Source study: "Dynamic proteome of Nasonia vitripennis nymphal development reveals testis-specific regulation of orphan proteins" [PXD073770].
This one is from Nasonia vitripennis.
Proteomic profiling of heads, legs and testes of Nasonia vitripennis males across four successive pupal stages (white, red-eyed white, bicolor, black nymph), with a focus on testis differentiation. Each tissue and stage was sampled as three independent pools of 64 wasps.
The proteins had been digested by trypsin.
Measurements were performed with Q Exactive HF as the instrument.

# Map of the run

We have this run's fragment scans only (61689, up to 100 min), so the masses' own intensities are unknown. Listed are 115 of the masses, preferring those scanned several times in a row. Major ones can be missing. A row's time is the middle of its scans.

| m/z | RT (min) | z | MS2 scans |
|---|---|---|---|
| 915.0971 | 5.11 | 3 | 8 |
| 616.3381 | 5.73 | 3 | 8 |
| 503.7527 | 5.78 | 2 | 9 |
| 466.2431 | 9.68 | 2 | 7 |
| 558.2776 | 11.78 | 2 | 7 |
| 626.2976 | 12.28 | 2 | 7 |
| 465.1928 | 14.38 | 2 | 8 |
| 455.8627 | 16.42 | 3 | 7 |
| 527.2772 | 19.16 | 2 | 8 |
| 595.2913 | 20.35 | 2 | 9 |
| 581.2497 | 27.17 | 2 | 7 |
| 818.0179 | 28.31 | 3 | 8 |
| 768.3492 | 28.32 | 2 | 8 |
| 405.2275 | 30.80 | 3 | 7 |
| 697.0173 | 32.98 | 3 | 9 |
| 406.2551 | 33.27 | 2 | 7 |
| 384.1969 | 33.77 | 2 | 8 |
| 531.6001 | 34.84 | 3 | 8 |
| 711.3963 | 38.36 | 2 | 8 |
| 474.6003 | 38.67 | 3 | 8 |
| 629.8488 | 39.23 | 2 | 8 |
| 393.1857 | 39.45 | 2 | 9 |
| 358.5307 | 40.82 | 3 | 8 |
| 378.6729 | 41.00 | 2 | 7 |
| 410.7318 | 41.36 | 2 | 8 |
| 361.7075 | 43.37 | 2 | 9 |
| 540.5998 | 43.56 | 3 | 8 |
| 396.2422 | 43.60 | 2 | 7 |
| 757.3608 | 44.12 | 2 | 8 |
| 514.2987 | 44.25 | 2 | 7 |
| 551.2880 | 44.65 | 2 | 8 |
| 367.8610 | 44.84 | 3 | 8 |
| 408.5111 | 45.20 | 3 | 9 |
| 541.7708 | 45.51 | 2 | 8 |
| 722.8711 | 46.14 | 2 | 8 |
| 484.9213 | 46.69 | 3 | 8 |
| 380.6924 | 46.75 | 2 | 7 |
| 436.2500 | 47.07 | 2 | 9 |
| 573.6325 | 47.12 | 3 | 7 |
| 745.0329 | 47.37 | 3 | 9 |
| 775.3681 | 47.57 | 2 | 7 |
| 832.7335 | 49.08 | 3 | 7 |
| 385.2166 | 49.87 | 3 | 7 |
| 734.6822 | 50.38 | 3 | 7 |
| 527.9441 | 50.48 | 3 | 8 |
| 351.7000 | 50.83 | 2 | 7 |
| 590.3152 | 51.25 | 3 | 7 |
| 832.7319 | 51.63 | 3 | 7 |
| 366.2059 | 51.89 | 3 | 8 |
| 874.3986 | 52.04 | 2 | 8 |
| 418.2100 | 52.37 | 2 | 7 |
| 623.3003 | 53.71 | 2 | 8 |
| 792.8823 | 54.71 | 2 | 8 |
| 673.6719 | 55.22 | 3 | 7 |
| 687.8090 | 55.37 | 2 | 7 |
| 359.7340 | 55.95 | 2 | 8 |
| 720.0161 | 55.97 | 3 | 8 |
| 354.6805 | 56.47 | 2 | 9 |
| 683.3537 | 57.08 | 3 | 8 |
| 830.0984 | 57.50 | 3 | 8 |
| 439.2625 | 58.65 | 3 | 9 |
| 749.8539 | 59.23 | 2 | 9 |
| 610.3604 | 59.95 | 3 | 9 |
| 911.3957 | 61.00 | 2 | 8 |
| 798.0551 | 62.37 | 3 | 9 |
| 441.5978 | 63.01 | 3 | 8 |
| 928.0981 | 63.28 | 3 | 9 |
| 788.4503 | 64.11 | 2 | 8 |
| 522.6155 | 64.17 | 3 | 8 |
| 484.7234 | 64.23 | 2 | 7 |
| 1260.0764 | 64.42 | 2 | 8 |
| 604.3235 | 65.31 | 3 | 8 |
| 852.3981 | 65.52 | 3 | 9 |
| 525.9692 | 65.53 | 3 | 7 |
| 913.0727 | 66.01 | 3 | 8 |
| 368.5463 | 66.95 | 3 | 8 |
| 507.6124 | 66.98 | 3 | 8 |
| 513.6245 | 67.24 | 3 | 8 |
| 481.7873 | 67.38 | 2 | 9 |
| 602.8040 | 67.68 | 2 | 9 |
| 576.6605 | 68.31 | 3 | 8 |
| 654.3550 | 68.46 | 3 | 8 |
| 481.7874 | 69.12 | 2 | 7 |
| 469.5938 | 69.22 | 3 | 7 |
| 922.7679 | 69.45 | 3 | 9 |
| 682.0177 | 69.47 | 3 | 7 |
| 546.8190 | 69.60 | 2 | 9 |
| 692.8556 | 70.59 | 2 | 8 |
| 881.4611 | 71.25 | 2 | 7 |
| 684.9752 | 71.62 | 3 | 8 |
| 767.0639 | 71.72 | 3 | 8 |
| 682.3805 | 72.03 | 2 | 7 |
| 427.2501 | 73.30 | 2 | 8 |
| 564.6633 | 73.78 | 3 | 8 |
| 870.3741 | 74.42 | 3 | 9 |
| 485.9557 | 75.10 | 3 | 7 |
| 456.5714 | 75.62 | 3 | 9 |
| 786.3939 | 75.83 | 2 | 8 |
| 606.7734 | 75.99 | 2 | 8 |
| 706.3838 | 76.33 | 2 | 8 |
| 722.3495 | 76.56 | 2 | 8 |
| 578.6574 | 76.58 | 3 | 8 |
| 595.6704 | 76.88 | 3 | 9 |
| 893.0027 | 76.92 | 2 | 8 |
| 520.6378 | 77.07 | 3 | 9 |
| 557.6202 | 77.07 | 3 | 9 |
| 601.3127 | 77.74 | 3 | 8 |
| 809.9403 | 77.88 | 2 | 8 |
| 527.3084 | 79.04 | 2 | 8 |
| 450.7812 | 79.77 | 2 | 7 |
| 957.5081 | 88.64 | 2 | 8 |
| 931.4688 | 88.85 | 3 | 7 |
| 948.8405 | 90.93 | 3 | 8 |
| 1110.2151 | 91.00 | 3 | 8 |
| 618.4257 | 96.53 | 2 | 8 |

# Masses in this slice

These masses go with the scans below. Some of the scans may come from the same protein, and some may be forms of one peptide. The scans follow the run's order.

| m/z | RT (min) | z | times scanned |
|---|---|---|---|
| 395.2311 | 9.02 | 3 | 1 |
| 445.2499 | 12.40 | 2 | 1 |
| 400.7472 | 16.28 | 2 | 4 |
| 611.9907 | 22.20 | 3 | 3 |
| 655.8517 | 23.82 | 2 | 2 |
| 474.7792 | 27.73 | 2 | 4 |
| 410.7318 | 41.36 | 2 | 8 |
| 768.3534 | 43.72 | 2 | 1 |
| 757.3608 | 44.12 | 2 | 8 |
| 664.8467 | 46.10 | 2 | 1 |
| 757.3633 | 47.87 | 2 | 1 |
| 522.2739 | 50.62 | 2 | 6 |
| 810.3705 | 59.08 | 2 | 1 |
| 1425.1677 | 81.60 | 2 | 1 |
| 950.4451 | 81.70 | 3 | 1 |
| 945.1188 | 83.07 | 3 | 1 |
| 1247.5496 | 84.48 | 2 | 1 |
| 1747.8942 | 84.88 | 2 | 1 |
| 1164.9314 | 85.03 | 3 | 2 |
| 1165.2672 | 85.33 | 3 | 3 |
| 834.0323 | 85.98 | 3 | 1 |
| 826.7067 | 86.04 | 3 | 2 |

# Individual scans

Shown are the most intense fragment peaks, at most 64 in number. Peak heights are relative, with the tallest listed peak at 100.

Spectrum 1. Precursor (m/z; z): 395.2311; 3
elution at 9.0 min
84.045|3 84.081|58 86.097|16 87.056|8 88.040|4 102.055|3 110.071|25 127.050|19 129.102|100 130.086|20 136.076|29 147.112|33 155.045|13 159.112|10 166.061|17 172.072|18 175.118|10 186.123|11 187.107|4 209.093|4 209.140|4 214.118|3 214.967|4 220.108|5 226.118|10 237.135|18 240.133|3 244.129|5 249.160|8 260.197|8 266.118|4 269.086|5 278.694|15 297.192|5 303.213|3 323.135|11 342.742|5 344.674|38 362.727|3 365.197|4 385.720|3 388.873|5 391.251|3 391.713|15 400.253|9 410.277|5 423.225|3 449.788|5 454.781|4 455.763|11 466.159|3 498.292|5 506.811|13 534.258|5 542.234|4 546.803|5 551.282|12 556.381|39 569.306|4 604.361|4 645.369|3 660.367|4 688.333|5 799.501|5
Ions assigned:
ion	m/z
y(1)	147.112
y(2)	260.197
y(5)	556.381
y(5)++	278.694
y(6)++	342.742
y(7)	799.501
y(7)++	400.253
y(8)++	449.788
y(9)++	506.811
b(2)	172.072
y(1)-H2O	129.102
y(1)-NH3	130.086
y(7)-H2O++	391.251
y(9)-NH3++	498.292
b(2)-NH3	155.045
b(3)-NH3	269.086
internal-KPA	297.192
internal-PAKL	410.277
imm(K-NH3)	84.081
imm(L/I)	86.097
imm(N)	87.056
imm(D)	88.040
Potential peptides: {"GNNVDKPAKLK": "99%"}

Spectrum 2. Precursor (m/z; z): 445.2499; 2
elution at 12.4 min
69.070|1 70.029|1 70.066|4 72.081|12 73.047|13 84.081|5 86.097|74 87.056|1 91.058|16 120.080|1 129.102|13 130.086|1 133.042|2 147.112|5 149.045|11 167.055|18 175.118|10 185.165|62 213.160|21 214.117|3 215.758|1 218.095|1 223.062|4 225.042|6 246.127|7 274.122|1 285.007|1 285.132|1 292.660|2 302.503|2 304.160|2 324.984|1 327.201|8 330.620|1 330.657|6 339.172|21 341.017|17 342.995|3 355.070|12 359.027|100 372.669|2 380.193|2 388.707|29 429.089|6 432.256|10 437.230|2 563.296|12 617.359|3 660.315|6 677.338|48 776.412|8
Ions assigned:
ion	m/z
y(1)	175.118
y(2)	304.160
y(3)	432.256
y(4)	563.296
y(5)	677.338
y(5)++	339.172
y(6)	776.412
y(6)++	388.707
b(2)	213.160
b(3)	327.201
y(5)-NH3	660.315
y(5)-NH3++	330.657
y(6)-NH3++	380.193
a(2)	185.165
internal-VN	214.117
imm(V)	72.081
imm(K-NH3)	84.081
imm(L/I)	86.097
imm(N)	87.056
Potential peptides: {"IVNMKER": "99%"}

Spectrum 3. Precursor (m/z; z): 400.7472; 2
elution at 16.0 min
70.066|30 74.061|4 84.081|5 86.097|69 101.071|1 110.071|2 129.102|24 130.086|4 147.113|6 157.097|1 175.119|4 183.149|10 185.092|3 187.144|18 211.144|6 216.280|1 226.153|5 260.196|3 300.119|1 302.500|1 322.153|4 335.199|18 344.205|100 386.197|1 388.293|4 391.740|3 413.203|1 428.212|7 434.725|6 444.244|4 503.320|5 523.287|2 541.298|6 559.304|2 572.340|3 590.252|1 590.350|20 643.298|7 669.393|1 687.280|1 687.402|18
Ions assigned:
ion	m/z
y(1)	147.113
y(2)	260.196
y(3)	388.293
y(4)	503.320
y(5)	590.350
y(6)	687.402
y(6)++	344.205
b(2)	211.144
b(4)	413.203
b(5)	541.298
y(1)-H2O	129.102
y(1)-NH3	130.086
y(5)-H2O	572.340
y(6)-H2O	669.393
y(6)-H2O++	335.199
b(5)-H2O	523.287
a(2)	183.149
precursor-H2O++	391.740
internal-PS-CO	157.097
internal-PS	185.092
internal-PSD	300.119
internal-PSDK	428.212
internal-SDKL	444.244
imm(P)	70.066
imm(K-NH3)	84.081
imm(L/I)	86.097
Potential peptides: {"LPSDKLK": "99%"}

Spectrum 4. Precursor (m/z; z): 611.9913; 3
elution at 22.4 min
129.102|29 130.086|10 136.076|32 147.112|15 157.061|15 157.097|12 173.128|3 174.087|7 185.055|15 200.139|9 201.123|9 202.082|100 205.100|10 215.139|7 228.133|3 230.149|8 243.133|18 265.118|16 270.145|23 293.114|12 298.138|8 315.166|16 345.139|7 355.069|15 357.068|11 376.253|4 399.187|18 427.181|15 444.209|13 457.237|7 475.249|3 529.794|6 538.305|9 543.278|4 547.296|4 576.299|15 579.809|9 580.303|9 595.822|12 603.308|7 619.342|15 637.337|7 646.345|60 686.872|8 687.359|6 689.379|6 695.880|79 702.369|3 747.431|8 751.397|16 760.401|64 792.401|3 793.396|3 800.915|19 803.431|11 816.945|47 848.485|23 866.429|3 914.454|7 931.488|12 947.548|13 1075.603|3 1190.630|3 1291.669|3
Ions assigned:
ion	m/z
y(1)	147.112
y(3)	376.253
y(6)	619.342
y(7)	747.431
y(8)	848.485
y(9)	947.548
y(10)	1075.603
y(10)++	538.305
y(11)	1190.630
y(11)++	595.822
y(12)	1291.669
y(12)++	646.345
y(13)++	695.880
y(14)++	760.401
y(15)++	816.945
b(2)	202.082
b(3)	315.166
b(4)	444.209
b(5)	543.278
y(1)-H2O	129.102
y(1)-NH3	130.086
y(10)-NH3++	529.794
y(12)-H2O++	637.337
y(13)-H2O++	686.872
y(13)-NH3++	687.359
y(14)-H2O++	751.397
b(2)-NH3	185.055
b(3)-NH3	298.138
b(4)-NH3	427.181
a(2)	174.087
internal-VT-CO	173.128
internal-NL-CO	200.139
internal-VT	201.123
internal-LE-CO	215.139
internal-NL	228.133
internal-TK	230.149
internal-LE	243.133
internal-TDQ	345.139
Potential peptides: {"SNLEVTDQVTKGGETKK": "99%"}

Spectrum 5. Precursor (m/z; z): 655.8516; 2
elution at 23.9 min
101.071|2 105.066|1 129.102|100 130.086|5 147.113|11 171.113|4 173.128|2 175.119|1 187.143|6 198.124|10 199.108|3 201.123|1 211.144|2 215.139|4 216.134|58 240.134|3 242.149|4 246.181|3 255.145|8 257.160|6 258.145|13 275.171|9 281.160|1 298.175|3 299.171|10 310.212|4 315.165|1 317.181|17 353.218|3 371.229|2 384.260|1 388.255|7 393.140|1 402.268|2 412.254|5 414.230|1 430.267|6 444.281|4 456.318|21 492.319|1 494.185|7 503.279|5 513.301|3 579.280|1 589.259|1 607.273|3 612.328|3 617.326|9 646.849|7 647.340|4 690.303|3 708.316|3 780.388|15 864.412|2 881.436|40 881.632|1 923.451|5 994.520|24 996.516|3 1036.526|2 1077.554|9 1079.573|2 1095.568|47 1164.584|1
Ions assigned:
ion	m/z
y(1)	147.113
y(2)	275.171
y(3)	388.255
y(4)	503.279
y(5)	617.326
y(6)	780.388
y(7)	881.436
y(8)	994.520
y(9)	1095.568
b(2)	216.134
b(3)	317.181
b(4)	430.267
b(8)	923.451
b(9)	1036.526
b(10)	1164.584
y(1)-H2O	129.102
y(1)-NH3	130.086
y(2)-H2O	257.160
y(2)-NH3	258.145
y(3)-NH3	371.229
y(7)-NH3	864.412
y(9)-H2O	1077.554
b(2)-H2O	198.124
b(2)-NH3	199.108
b(3)-H2O	299.171
b(4)-H2O	412.254
b(5)-H2O	513.301
a(4)	402.268
precursor-H2O++	646.849
precursor-NH3++	647.340
internal-TI-CO	187.143
internal-TI	215.139
internal-IQ	242.149
internal-YND	393.140
internal-KTIT	444.281
internal-TYND	494.185
imm(Q)	101.071
Potential peptides: {"SKTITYNDIQK": "99%"}

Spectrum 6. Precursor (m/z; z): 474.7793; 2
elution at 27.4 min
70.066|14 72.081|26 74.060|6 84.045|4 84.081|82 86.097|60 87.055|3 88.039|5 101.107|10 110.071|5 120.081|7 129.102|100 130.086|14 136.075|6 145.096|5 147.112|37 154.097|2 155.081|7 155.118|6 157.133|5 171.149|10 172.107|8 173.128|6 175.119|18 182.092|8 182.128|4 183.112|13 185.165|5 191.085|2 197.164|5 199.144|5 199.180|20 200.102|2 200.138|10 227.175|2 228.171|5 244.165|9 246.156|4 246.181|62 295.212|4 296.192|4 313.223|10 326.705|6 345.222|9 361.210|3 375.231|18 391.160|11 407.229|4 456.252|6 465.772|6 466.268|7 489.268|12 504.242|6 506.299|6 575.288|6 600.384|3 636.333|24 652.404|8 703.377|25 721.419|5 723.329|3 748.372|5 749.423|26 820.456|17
Ions assigned:
ion	m/z
y(1)	147.112
y(2)	246.181
y(3)	361.210
y(5)	489.268
y(6)	636.333
y(7)	749.423
y(8)	820.456
b(2)	200.138
b(3)	313.223
b(7)	703.377
y(1)-H2O	129.102
y(1)-NH3	130.086
y(2)-H2O	228.171
b(2)-H2O	182.128
b(2)-NH3	183.112
b(3)-H2O	295.212
b(3)-NH3	296.192
a(1)	101.107
precursor-H2O++	465.772
precursor-NH3++	466.268
internal-FGAD	391.160
imm(V)	72.081
imm(K-NH3)	84.081
imm(L/I)	86.097
imm(D)	88.039
imm(F)	120.081
Potential peptides: {"KAIFGADVK": "99%"}

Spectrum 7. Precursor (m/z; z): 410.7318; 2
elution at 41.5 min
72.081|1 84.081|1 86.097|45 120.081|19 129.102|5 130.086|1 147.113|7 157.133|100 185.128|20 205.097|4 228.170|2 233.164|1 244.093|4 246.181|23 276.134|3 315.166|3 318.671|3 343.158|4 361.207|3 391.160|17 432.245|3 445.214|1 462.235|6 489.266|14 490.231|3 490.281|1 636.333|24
Compared with scan 6, this peptide measures about 128.09 Da lighter. Recurring here: that scan's y(1), y(2), y(3), y(5) and y(6). Moved by the same mass: scan 6's b(3) to 185.128 (b(2) here).
Ions assigned:
ion	m/z
y(1)	147.113
y(2)	246.181
y(3)	361.207
y(4)	432.245
y(5)	489.266
y(6)	636.333
y(6)++	318.671
b(2)	185.128
y(1)-H2O	129.102
y(1)-NH3	130.086
y(2)-H2O	228.170
a(2)	157.133
internal-FG	205.097
internal-GAD	244.093
internal-FGA	276.134
internal-GADV	343.158
internal-FGAD	391.160
imm(V)	72.081
imm(K-NH3)	84.081
imm(L/I)	86.097
imm(F)	120.081
Potential peptides: {"AIFGADVK": "99%"}

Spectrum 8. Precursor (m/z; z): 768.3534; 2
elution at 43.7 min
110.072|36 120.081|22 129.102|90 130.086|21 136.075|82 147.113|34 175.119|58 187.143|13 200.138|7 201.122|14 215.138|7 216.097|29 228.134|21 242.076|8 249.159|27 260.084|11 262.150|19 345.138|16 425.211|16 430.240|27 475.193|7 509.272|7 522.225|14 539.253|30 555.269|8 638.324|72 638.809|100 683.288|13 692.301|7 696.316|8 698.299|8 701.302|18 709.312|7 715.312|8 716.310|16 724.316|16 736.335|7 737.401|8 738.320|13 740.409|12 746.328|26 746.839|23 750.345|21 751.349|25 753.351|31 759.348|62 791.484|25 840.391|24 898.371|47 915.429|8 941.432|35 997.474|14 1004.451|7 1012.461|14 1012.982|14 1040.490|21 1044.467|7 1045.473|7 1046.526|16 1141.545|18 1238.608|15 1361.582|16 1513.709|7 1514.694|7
Ions assigned: no assignments
Potential peptides: no peptide assigned

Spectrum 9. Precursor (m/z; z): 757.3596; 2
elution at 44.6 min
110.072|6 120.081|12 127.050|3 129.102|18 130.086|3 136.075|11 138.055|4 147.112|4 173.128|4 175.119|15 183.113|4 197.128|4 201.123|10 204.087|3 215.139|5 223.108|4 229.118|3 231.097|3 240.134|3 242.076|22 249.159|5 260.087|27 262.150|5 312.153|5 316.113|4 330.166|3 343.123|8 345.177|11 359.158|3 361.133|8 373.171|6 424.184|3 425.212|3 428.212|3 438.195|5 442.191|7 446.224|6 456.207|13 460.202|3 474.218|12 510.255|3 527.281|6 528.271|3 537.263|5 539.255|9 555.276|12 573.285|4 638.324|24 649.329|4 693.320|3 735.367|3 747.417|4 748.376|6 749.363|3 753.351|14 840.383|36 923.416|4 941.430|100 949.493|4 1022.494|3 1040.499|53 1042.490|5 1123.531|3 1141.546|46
Ions assigned:
ion	m/z
y(1)	175.119
y(2)	262.150
y(3)	425.212
y(4)	539.255
y(5)	638.324
y(6)	753.351
y(7)	840.383
y(8)	941.430
y(9)	1040.499
y(10)	1141.546
b(3)	260.087
b(4)	373.171
b(5)	474.218
b(6)	573.285
y(8)-H2O	923.416
y(9)-H2O	1022.494
y(10)-H2O	1123.531
b(2)-H2O	127.050
b(3)-H2O	242.076
b(5)-H2O	456.207
b(6)-H2O	555.276
a(4)	345.177
a(5)	446.224
internal-TV-CO	173.128
internal-TV-H2O	183.113
internal-LT-H2O	197.128
internal-TV	201.123
internal-LT	215.139
internal-DL	229.118
internal-DLT-H2O	312.153
internal-DLT	330.166
imm(Y)	136.075
Potential peptides: {"GSDLTVTSDVNYSR": "99%"}

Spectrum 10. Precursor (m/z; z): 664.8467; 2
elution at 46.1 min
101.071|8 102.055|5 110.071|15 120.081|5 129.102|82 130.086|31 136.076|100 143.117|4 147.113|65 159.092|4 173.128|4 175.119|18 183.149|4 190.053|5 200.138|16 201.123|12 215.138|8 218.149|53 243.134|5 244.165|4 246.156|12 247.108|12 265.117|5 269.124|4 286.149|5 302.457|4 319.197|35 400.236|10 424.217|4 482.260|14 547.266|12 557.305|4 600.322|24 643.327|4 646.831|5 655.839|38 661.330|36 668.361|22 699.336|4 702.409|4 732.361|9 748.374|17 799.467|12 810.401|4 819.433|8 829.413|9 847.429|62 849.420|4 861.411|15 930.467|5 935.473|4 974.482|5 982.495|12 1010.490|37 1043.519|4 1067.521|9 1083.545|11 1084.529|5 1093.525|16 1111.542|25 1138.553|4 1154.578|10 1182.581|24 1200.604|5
Ions assigned:
ion	m/z
y(1)	147.113
y(2)	218.149
y(3)	319.197
y(4)	482.260
y(6)	668.361
y(10)++	600.322
b(2)	286.149
b(5)	661.330
b(7)	847.429
b(7)++	424.217
b(8)	1010.490
b(9)	1111.542
b(10)	1182.581
y(1)-H2O	129.102
y(1)-NH3	130.086
y(2)-H2O	200.138
y(2)-NH3	201.123
b(2)-NH3	269.124
b(5)-H2O	643.327
b(7)-H2O	829.413
b(9)-H2O	1093.525
b(9)-H2O++	547.266
a(1)	102.055
a(7)	819.433
a(8)	982.495
a(9)	1083.545
a(10)	1154.578
precursor-H2O++	655.839
internal-YT-H2O	247.108
internal-YT	265.117
imm(F)	120.081
imm(Y)	136.076
Potential peptides: {"ERLFDSVYTAK": "99%"}

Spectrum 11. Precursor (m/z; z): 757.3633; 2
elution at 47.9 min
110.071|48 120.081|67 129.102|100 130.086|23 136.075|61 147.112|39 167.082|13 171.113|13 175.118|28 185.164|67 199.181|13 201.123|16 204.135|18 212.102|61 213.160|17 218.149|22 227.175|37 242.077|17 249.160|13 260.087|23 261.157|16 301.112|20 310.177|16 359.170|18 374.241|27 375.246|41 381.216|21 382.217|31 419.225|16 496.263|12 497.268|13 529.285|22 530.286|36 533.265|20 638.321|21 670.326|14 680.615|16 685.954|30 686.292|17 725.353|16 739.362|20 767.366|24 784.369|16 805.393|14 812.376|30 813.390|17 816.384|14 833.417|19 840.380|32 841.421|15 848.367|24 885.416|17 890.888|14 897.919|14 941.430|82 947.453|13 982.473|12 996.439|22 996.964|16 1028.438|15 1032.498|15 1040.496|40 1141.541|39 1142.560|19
Same precursor as scan 9, but 3 min later. Recurring here: scan 9's b(3), y(1), y(5), y(7), y(8), y(9) and y(10).
Ions assigned:
ion	m/z
y(1)	175.118
y(5)	638.321
y(7)	840.380
y(8)	941.430
y(9)	1040.496
y(10)	1141.541
b(3)	260.087
b(3)-H2O	242.077
imm(Y)	136.075
Potential peptides: {"GSDLTVTSDVNYSR": "99%"}

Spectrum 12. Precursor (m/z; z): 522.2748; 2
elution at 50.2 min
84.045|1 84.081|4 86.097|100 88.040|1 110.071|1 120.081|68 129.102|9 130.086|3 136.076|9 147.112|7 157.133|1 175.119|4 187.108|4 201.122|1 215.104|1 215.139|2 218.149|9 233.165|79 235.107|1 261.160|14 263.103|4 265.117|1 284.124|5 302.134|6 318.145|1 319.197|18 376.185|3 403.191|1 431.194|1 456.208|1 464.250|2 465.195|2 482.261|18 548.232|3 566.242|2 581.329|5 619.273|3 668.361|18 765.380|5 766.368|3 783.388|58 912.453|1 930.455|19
Relative to scan 10, this peptide measures about 285.14 Da lighter. Shared peaks include scan 10's y(1), y(2), y(3), y(4) and y(6). Shifted by that mass: that scan's b(5) to 376.185 (b(3) here).
Ions assigned:
ion	m/z
y(1)	147.112
y(2)	218.149
y(3)	319.197
y(4)	482.261
y(5)	581.329
y(6)	668.361
y(7)	783.388
y(8)	930.455
b(2)	261.160
b(3)	376.185
y(1)-H2O	129.102
y(1)-NH3	130.086
y(2)-NH3	201.122
y(4)-H2O	464.250
y(7)-H2O	765.380
y(7)-NH3	766.368
y(8)-H2O	912.453
a(2)	233.165
internal-SV	187.108
internal-FD-CO	235.107
internal-FD	263.103
internal-YT	265.117
internal-DSV-H2O	284.124
internal-DSV	302.134
internal-DSVY	465.195
imm(K-NH3)	84.081
imm(L/I)	86.097
imm(D)	88.040
imm(F)	120.081
imm(Y)	136.076
Potential peptides: {"LFDSVYTAK": "99%"}

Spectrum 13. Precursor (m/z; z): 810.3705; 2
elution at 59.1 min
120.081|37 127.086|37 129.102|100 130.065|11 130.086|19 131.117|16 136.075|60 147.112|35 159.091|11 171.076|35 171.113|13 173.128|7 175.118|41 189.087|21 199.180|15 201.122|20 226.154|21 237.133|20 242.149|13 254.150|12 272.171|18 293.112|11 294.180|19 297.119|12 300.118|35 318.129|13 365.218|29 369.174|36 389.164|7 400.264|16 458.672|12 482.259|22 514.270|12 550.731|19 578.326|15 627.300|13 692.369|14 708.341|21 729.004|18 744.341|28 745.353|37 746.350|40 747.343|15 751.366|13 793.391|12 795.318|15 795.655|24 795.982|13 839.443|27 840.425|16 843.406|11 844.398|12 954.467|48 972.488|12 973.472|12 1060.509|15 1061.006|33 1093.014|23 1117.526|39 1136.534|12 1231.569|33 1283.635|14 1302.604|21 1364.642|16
Ions assigned:
ion	m/z
y(1)	147.112
y(2)	294.180
y(3)	365.218
y(5)	578.326
y(6)	692.369
y(7)	839.443
y(8)	954.467
y(9)	1117.526
y(10)	1231.569
y(11)	1302.604
b(2)	189.087
b(3)	318.129
b(4)	389.164
y(1)-H2O	129.102
y(1)-NH3	130.086
b(2)-H2O	171.076
b(3)-H2O	300.118
imm(F)	120.081
imm(Y)	136.075
Potential peptides: {"STEANYDFNNVAFK": "99%"}

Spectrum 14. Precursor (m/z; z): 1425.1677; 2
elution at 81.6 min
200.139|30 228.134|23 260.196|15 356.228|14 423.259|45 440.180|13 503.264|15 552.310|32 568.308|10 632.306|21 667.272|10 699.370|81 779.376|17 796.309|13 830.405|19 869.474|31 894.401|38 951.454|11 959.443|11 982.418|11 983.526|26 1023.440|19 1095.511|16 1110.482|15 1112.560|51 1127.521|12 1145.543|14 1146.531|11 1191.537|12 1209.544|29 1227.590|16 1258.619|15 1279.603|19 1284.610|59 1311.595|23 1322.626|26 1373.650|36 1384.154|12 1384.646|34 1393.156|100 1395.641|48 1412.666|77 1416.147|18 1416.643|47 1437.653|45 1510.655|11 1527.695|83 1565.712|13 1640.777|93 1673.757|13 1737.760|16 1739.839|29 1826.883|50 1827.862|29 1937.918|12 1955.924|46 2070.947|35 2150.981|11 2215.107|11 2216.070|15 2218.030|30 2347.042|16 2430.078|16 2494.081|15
Ions assigned:
ion	m/z
y(2)	260.196
y(3)	423.259
y(5)	699.370
y(7)	869.474
y(8)	983.526
y(9)	1112.560
y(10)	1227.590
y(11)	1284.610
y(12)	1412.666
y(13)	1527.695
y(14)	1640.777
y(15)	1739.839
y(16)	1826.883
y(17)	1955.924
y(18)	2070.947
y(19)	2218.030
y(20)	2347.042
y(21)	2494.081
y(22)++	1311.595
b(2)	228.134
b(3)	356.228
b(4)	503.264
b(5)	632.306
b(6)	779.376
b(7)	894.401
b(8)	1023.440
b(9)	1110.482
b(10)	1209.544
b(11)	1322.626
b(12)	1437.653
b(13)	1565.712
b(15)	1737.760
y(12)-NH3	1395.641
y(13)-NH3	1510.655
y(17)-H2O	1937.918
y(22)-CH4SO++	1279.603
b(5)-CH4SO	568.308
b(7)-CH4SO	830.405
b(8)-CH4SO	959.443
b(10)-CH4SO	1145.543
b(10)-H2O	1191.537
b(12)-CH4SO	1373.650
b(15)-CH4SO	1673.757
b(17)-NH3++	982.418
a(2)	200.139
precursor-CH4SO++	1393.156
precursor-H2O++	1416.147
precursor-NH3++	1416.643
internal-FEY	440.180
Potential peptides: {"NIKM(+15.99)EFDESVLDQGDENGIFEYIK": "99%"}

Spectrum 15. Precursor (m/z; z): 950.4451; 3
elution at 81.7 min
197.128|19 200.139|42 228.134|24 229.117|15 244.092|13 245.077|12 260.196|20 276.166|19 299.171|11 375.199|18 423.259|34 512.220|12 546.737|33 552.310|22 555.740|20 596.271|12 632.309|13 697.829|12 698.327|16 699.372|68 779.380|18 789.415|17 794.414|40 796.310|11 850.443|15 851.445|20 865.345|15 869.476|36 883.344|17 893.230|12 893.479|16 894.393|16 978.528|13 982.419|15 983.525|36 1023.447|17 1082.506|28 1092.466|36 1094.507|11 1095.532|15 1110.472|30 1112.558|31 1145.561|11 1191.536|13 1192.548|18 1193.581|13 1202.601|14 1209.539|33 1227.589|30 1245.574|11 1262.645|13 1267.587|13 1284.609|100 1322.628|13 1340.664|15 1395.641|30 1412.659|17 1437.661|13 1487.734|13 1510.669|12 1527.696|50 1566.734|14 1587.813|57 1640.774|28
Same neutral mass as scan 14, at another charge and at about the same time. Shared peaks include scan 14's y(7), y(8), y(9), y(10), y(11), y(12), y(13) and y(14).
Ions assigned:
ion	m/z
y(2)	260.196
y(3)	423.259
y(4)	552.310
y(5)	699.372
y(7)	869.476
y(8)	983.525
y(9)	1112.558
y(10)	1227.589
y(11)	1284.609
y(12)	1412.659
y(13)	1527.696
y(14)	1640.774
b(2)	228.134
b(5)	632.309
b(6)	779.380
b(7)	894.393
b(8)	1023.447
b(8)++	512.220
b(9)	1110.472
b(9)++	555.740
b(10)	1209.539
b(11)	1322.628
b(12)	1437.661
y(9)-NH3	1095.532
y(11)-NH3	1267.587
y(12)-NH3	1395.641
y(12)-H2O++	697.829
y(12)-NH3++	698.327
y(13)-NH3	1510.669
b(9)-H2O	1092.466
b(9)-H2O++	546.737
b(10)-H2O	1191.536
b(10)-H2O++	596.271
b(17)-NH3++	982.419
a(2)	200.139
internal-LD	229.117
internal-DQ	244.092
internal-DE	245.077
b(10)-H2O iso1	1192.548
Potential peptides: {"NIKM(+15.99)EFDESVLDQGDENGIFEYIK": "99%"}

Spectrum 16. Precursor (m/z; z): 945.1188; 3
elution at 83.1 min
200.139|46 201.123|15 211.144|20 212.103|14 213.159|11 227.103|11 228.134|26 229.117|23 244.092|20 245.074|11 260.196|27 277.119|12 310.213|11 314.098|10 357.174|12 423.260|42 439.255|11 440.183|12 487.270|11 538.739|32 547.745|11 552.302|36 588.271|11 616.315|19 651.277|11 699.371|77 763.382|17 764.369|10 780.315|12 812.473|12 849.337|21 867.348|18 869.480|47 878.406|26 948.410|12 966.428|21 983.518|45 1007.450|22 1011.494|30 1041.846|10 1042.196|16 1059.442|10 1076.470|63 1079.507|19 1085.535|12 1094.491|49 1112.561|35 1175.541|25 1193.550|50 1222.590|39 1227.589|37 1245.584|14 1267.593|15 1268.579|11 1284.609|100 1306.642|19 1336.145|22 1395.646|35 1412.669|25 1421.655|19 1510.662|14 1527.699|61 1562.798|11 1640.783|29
Relative to scan 15, the neutral mass is about 15.98 Da lighter. Recurring here: scan 15's y(7), y(8), y(9), y(10), y(11), y(12), y(13) and y(14). Moved by the same mass, divided by the ion's charge: that scan's b(5) to 616.315, b(7) to 878.406, b(8) to 1007.450, b(9) to 1094.491, b(9)++ to 547.745.
Ions assigned:
ion	m/z
y(2)	260.196
y(3)	423.260
y(4)	552.302
y(5)	699.371
y(7)	869.480
y(8)	983.518
y(9)	1112.561
y(10)	1227.589
y(11)	1284.609
y(12)	1412.669
y(13)	1527.699
y(14)	1640.783
b(2)	228.134
b(4)	487.270
b(5)	616.315
b(6)	763.382
b(7)	878.406
b(8)	1007.450
b(9)	1094.491
b(9)++	547.745
b(10)	1193.550
b(11)	1306.642
b(12)	1421.655
y(11)-NH3	1267.593
y(12)-NH3	1395.646
y(13)-NH3	1510.662
b(9)-H2O	1076.470
b(9)-H2O++	538.739
b(10)-H2O	1175.541
b(10)-H2O++	588.271
a(2)	200.139
internal-LD-CO	201.123
internal-VL	213.159
internal-LD	229.117
internal-DQ	244.092
internal-DE	245.074
internal-EF	277.119
internal-LDQ	357.174
internal-FEY	440.183
Potential peptides: {"NIKMEFDESVLDQGDENGIFEYIK": "90%"}

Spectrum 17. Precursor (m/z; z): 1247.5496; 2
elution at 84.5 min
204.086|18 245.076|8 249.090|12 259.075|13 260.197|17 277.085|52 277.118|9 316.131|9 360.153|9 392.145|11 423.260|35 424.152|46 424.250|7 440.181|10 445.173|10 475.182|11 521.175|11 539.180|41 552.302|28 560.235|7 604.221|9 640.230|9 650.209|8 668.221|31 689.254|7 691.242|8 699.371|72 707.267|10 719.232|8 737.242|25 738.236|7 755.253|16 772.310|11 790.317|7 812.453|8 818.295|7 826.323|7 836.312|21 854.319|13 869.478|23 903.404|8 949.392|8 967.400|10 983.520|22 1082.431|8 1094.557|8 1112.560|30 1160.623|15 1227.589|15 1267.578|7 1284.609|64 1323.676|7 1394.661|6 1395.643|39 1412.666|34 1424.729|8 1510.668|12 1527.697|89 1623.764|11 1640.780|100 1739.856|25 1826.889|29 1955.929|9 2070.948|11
Against scan 15, this peptide measures about 355.23 Da lighter. Recurring here: scan 15's y(7), y(8), y(9), y(10), y(11), y(12), y(13) and y(14). Shifted by that mass: that scan's b(5) to 277.085 (b(2) here), b(6) to 424.152 (b(3) here), b(8) to 668.221 (b(5) here), b(9) to 755.253 (b(6) here), b(10) to 854.319 (b(7) here).
Ions assigned:
ion	m/z
y(2)	260.197
y(3)	423.260
y(4)	552.302
y(5)	699.371
y(6)	812.453
y(7)	869.478
y(8)	983.520
y(9)	1112.560
y(10)	1227.589
y(11)	1284.609
y(12)	1412.666
y(13)	1527.697
y(14)	1640.780
y(15)	1739.856
y(16)	1826.889
y(17)	1955.929
y(18)	2070.948
b(2)	277.085
b(3)	424.152
b(4)	539.180
b(5)	668.221
b(6)	755.253
b(7)	854.319
b(8)	967.400
b(9)	1082.431
y(9)-H2O	1094.557
y(11)-NH3	1267.578
y(12)-H2O	1394.661
y(12)-NH3	1395.643
y(13)-NH3	1510.668
y(14)-NH3	1623.764
b(2)-H2O	259.075
b(3)-CH4SO	360.153
b(4)-CH4SO	475.182
b(4)-H2O	521.175
b(5)-CH4SO	604.221
b(5)-H2O	650.209
b(6)-H2O	737.242
b(7)-H2O	836.312
b(8)-CH4SO	903.404
b(8)-H2O	949.392
a(2)	249.090
a(5)	640.230
a(7)	826.323
internal-DE	245.076
internal-EF	277.118
internal-EFD	392.145
internal-FEY	440.181
Potential peptides: {"M(+15.99)EFDESVLDQGDENGIFEYIK": "99%"}

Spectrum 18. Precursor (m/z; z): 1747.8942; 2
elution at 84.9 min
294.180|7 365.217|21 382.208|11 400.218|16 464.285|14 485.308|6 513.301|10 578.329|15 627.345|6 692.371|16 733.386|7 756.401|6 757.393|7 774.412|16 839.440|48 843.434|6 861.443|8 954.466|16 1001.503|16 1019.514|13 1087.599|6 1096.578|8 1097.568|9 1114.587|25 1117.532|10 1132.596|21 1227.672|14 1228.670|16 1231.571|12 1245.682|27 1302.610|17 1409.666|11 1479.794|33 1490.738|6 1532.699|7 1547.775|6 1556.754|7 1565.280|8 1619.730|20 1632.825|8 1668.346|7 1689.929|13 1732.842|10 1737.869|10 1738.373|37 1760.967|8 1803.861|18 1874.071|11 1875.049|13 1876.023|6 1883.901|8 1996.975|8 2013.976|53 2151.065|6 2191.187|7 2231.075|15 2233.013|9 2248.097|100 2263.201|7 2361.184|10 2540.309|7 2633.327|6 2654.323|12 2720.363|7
Ions assigned:
ion	m/z
y(2)	294.180
y(3)	365.217
y(4)	464.285
y(5)	578.329
y(6)	692.371
y(7)	839.440
y(8)	954.466
y(9)	1117.532
y(10)	1231.571
y(11)	1302.610
y(13)	1532.699
y(14)	1619.730
y(16)	1803.861
y(18)	2013.976
y(20)	2248.097
y(21)	2361.184
y(27)++	1490.738
b(5)	400.218
b(6)	513.301
b(7)	627.345
b(8)	774.412
b(9)	861.443
b(11)	1019.514
b(12)	1132.596
b(13)	1245.682
b(15)	1479.794
b(17)	1689.929
b(18)	1760.967
b(22)	2191.187
b(26)	2654.323
y(18)-NH3	1996.975
y(20)-NH3	2231.075
b(5)-H2O	382.208
b(8)-H2O	756.401
b(8)-NH3	757.393
b(9)-H2O	843.434
b(11)-H2O	1001.503
b(12)-H2O	1114.587
b(13)-H2O	1227.672
a(6)	485.308
precursor-NH3++	1738.373
b(13)-H2O iso1	1228.670
Potential peptides: {"SAALGINFSGTLIPHPIALSTEANYDFNNVAFK at M+2": "99%"}

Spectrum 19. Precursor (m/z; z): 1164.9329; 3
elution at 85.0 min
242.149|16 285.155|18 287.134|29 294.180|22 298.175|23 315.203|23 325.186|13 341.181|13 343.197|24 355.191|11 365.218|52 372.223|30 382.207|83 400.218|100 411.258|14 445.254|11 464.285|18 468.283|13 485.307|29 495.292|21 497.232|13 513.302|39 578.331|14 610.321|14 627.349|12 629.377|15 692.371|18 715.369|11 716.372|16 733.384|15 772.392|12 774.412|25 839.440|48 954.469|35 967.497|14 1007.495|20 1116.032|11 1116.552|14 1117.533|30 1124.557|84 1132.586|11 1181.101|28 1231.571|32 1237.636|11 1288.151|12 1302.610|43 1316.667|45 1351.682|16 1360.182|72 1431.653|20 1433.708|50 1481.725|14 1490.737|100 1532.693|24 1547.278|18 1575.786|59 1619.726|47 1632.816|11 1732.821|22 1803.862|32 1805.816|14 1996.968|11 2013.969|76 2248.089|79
Compared with scan 13, this peptide measures about 1873.05 Da heavier. Shared peaks include that scan's y(3), y(5), y(6), y(7), y(8), y(9), y(10) and y(11).
Ions assigned:
ion	m/z
y(2)	294.180
y(3)	365.218
y(4)	464.285
y(5)	578.331
y(6)	692.371
y(7)	839.440
y(8)	954.469
y(9)	1117.533
y(10)	1231.571
y(11)	1302.610
y(12)	1431.653
y(13)	1532.693
y(14)	1619.726
y(15)	1732.821
y(16)	1803.862
y(18)	2013.969
y(18)++	1007.495
y(20)	2248.089
y(20)++	1124.557
y(21)++	1181.101
y(22)++	1237.636
y(23)++	1288.151
y(24)++	1316.667
y(25)++	1360.182
y(26)++	1433.708
y(27)++	1490.737
y(28)++	1547.278
y(29)++	1575.786
b(4)	343.197
b(5)	400.218
b(6)	513.302
b(7)	627.349
b(8)	774.412
b(12)	1132.586
y(18)-NH3	1996.968
y(20)-NH3++	1116.032
y(25)-NH3++	1351.682
y(27)-H2O++	1481.725
b(4)-H2O	325.186
b(5)-H2O	382.207
b(6)-H2O	495.292
b(7)-NH3	610.321
a(4)	315.203
a(5)	372.223
a(6)	485.307
internal-ALG	242.149
internal-GIN	285.155
internal-IPHP	445.254
internal-PHPIAL	629.377
Potential peptides: {"SAALGINFSGTLIPHPIALSTEANYDFNNVAFK": "99%"}

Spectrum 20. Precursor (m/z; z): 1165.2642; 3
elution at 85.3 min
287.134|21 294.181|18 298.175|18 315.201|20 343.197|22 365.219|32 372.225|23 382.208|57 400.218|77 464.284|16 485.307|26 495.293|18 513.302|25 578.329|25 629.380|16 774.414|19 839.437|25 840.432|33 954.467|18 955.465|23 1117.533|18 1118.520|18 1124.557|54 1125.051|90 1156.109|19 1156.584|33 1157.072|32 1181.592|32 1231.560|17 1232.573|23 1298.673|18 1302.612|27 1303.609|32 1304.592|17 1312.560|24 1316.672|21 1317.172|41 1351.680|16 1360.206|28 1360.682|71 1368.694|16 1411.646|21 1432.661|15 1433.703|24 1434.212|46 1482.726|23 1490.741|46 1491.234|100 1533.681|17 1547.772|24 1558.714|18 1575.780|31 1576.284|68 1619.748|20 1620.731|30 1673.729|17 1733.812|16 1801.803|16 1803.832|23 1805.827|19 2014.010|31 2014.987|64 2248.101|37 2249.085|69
Against scan 19, the neutral mass is about 0.99 Da heavier. Shared peaks include that scan's b(8), y(2), y(3), y(4), y(5), y(7), y(8) and y(9). Moved by the same mass: that scan's y(10) to 1232.573, y(11) to 1303.609, y(12) to 1432.661, y(13) to 1533.681, y(14) to 1620.731.
Ions assigned:
ion	m/z
y(2)	294.181
y(3)	365.219
y(4)	464.284
y(5)	578.329
y(7)	839.437
y(8)	954.467
y(9)	1117.533
y(10)	1232.573
y(11)	1303.609
y(12)	1432.661
y(13)	1533.681
y(14)	1620.731
y(15)	1733.812
y(18)	2014.987
y(20)	2249.085
y(20)++	1125.051
y(21)++	1181.592
y(24)++	1317.172
y(25)++	1360.682
y(26)++	1434.212
y(27)++	1491.234
y(28)++	1547.772
y(29)++	1576.284
b(4)	343.197
b(5)	400.218
b(6)	513.302
b(8)	774.414
y(25)-H2O++	1351.680
y(27)-NH3++	1482.726
b(5)-H2O	382.208
b(6)-H2O	495.293
a(4)	315.201
a(5)	372.225
a(6)	485.307
internal-PHPIAL	629.380
Potential peptides: {"SAALGINFSGTLIPHPIALSTEAN(+0.98)YDFNNVAFK": "75%", "SAALGINFSGTLIPHPIALSTEANYDFN(+0.98)NVAFK": "10%"}

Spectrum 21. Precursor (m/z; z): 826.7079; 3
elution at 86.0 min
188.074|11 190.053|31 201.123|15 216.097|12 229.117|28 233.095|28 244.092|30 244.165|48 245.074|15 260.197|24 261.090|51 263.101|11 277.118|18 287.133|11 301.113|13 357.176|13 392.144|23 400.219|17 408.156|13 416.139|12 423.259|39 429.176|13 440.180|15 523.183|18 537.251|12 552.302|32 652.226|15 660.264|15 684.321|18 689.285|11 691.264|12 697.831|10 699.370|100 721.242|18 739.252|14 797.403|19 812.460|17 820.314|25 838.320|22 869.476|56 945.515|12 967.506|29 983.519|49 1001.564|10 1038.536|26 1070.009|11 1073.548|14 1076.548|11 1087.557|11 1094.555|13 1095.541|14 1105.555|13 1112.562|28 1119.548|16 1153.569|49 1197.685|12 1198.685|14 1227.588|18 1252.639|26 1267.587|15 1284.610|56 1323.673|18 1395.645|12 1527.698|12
Relative to scan 17, the neutral mass is about 15.98 Da lighter. Shared peaks include scan 17's y(5), y(6), y(7), y(8), y(9), y(10), y(11) and y(13). Moved by the same mass: scan 17's b(5) to 652.226, b(7) to 838.320.
Ions assigned:
ion	m/z
y(2)	260.197
y(3)	423.259
y(4)	552.302
y(5)	699.370
y(6)	812.460
y(7)	869.476
y(8)	983.519
y(9)	1112.562
y(10)	1227.588
y(11)	1284.610
y(13)	1527.698
b(2)	261.090
b(3)	408.156
b(4)	523.183
b(5)	652.226
b(6)	739.252
b(7)	838.320
y(9)-H2O	1094.555
y(9)-NH3	1095.541
y(11)-NH3	1267.587
y(12)-NH3	1395.645
y(12)-H2O++	697.831
b(6)-H2O	721.242
b(7)-H2O	820.314
a(2)	233.095
internal-LD-CO	201.123
internal-DQ-CO	216.097
internal-LD	229.117
internal-DQ	244.092
internal-DE	245.074
internal-FD	263.101
internal-EF	277.118
internal-DQG	301.113
internal-LDQ	357.176
internal-EFD	392.144
internal-DQGD	416.139
internal-FEY	440.180
Potential peptides: {"MEFDESVLDQGDENGIFEYIK": "99%"}

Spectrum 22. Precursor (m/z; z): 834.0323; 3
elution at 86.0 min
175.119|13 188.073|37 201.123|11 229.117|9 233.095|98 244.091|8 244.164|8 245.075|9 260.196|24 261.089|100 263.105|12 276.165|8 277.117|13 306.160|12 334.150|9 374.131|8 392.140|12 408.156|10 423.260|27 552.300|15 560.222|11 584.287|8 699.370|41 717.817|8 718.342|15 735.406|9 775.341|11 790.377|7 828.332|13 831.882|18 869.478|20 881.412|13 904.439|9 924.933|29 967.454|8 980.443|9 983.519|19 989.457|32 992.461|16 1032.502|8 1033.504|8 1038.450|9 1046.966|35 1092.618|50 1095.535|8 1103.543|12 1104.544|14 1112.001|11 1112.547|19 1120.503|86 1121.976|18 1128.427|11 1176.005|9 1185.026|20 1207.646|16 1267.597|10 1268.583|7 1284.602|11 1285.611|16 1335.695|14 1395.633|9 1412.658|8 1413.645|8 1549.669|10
Compared with scan 21, the neutral mass is about 21.97 Da heavier. The peaks in common include scan 21's y(2), y(3), y(4), y(5), y(7), y(8), y(9) and y(11). Shifted by that mass: scan 21's y(13) to 1549.669.
Ions assigned:
ion	m/z
y(2)	260.196
y(3)	423.260
y(4)	552.300
y(5)	699.370
y(7)	869.478
y(8)	983.519
y(9)	1112.547
y(11)	1284.602
y(12)	1412.658
y(13)	1549.669
y(13)++	775.341
y(14)++	831.882
y(15)++	881.412
y(16)++	924.933
y(17)++	989.457
y(18)++	1046.966
y(19)++	1120.503
y(20)++	1185.026
b(2)	261.089
b(3)	408.156
y(9)-NH3	1095.535
y(11)-NH3	1267.597
y(12)-NH3	1395.633
y(17)-H2O++	980.443
y(18)-NH3++	1038.450
y(19)-NH3++	1112.001
y(20)-H2O++	1176.005
a(2)	233.095
internal-EN	244.091
internal-DE	245.075
internal-EF	277.117
y(11) iso1	1285.611
Potential peptides: {"MEFDESVLDQGDENGIFEYIK with a sodium ion in place of a proton (+21.982 Da); the site is not settled": "90%"}

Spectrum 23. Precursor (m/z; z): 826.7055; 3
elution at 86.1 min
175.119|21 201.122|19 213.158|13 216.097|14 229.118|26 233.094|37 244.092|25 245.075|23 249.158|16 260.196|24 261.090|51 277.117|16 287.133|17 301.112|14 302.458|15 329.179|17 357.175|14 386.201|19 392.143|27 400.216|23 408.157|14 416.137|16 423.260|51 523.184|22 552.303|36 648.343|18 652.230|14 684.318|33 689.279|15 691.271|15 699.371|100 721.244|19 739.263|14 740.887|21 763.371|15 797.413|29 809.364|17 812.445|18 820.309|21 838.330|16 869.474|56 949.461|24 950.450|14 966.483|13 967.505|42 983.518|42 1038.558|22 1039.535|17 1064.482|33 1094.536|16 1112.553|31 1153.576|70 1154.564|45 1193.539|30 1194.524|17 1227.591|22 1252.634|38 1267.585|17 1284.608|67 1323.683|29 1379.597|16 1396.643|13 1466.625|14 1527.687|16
Same precursor as scan 21 and at about the same time. Shared peaks include scan 21's y(5), y(6), y(7), y(8), y(9), y(10), y(11) and y(13).
Ions assigned:
ion	m/z
y(2)	260.196
y(3)	423.260
y(4)	552.303
y(5)	699.371
y(6)	812.445
y(7)	869.474
y(8)	983.518
y(9)	1112.553
y(10)	1227.591
y(11)	1284.608
y(13)	1527.687
b(2)	261.090
b(3)	408.157
b(4)	523.184
b(5)	652.230
b(6)	739.263
b(7)	838.330
y(8)-NH3	966.483
y(9)-H2O	1094.536
y(11)-NH3	1267.585
b(6)-H2O	721.244
b(7)-H2O	820.309
a(2)	233.094
internal-VL	213.158
internal-DQ-CO	216.097
internal-LD	229.118
internal-DQ	244.092
internal-DE	245.075
internal-EF	277.117
internal-DQG	301.112
internal-LDQ	357.175
internal-EFD	392.143
internal-DQGD	416.137
Potential peptides: {"MEFDESVLDQGDENGIFEYIK": "99%"}
Likely also present: ISQAVDAGIIFSTDSK, 2+, precursor 826.43. Ions: b(2) 201.122, b(3) 329.179, b(4) 400.216, y(6) 684.318, y(9) 967.505, y(11) 1153.576, y(12) 1252.634, y(13) 1323.683

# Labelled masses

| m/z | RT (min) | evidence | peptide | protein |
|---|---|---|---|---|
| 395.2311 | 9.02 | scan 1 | GNNVDKPAKLK | Apolipophorins (A0A7M7G5E8) |
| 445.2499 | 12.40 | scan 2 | IVNMKER | Apolipophorins (A0A7M7G5E8) |
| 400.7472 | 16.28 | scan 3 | LPSDKLK | Apolipophorins (A0A7M7G5E8) |
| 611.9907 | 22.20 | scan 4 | SNLEVTDQVTKGGETKK | Apolipophorins (A0A7M7G5E8) |
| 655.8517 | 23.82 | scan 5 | SKTITYNDIQK | Apolipophorins (A0A7M7G5E8) |
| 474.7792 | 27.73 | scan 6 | KAIFGADVK | Apolipophorins (A0A7M7G5E8) |
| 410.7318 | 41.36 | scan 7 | AIFGADVK | Apolipophorins (A0A7M7G5E8) |
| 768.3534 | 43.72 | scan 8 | no label | - |
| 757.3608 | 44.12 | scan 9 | GSDLTVTSDVNYSR | Apolipophorins (A0A7M7G5E8) |
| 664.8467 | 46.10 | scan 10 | ERLFDSVYTAK | Apolipophorins (A0A7M7G5E8) |
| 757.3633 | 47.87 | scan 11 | GSDLTVTSDVNYSR | Apolipophorins (A0A7M7G5E8) |
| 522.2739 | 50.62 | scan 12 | LFDSVYTAK | Apolipophorins (A0A7M7G5E8) |
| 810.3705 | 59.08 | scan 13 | STEANYDFNNVAFK | Apolipophorins (A0A7M7G5E8) |
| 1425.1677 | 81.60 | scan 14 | NIKM(+15.99)EFDESVLDQGDENGIFEYIK | Apolipophorins (A0A7M7G5E8) |
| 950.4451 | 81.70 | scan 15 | NIKM(+15.99)EFDESVLDQGDENGIFEYIK | Apolipophorins (A0A7M7G5E8) |
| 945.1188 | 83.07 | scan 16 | NIKMEFDESVLDQGDENGIFEYIK | Apolipophorins (A0A7M7G5E8) |
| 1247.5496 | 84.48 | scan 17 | M(+15.99)EFDESVLDQGDENGIFEYIK | Apolipophorins (A0A7M7G5E8) |
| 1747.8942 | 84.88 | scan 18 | SAALGINFSGTLIPHPIALSTEANYDFNNVAFK at M+2 | Apolipophorins (A0A7M7G5E8) |
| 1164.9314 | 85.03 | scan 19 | SAALGINFSGTLIPHPIALSTEANYDFNNVAFK | Apolipophorins (A0A7M7G5E8) |
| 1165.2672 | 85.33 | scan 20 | SAALGINFSGTLIPHPIALSTEAN(+0.98)YDFNNVAFK (site uncertain) | Apolipophorins (A0A7M7G5E8) |
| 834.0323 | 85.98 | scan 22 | MEFDESVLDQGDENGIFEYIK plus a sodium ion in place of a proton (+21.982 Da), site not determined | Apolipophorins (A0A7M7G5E8) |
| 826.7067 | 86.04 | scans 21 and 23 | MEFDESVLDQGDENGIFEYIK | Apolipophorins (A0A7M7G5E8) |

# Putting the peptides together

- Scans 1, 2, 3, 4, 5, 6, 7, 9, 10, 11, 12, 13, 14, 15, 16, 17, 18, 19, 20, 21, 22 and 23: 14 peptides of Apolipophorins (100120378, A0A7M7G5E8). These scans cover residues 1571-1611, 1638-1670, 1676-1700 and 1707-1748 of its 3385 residues.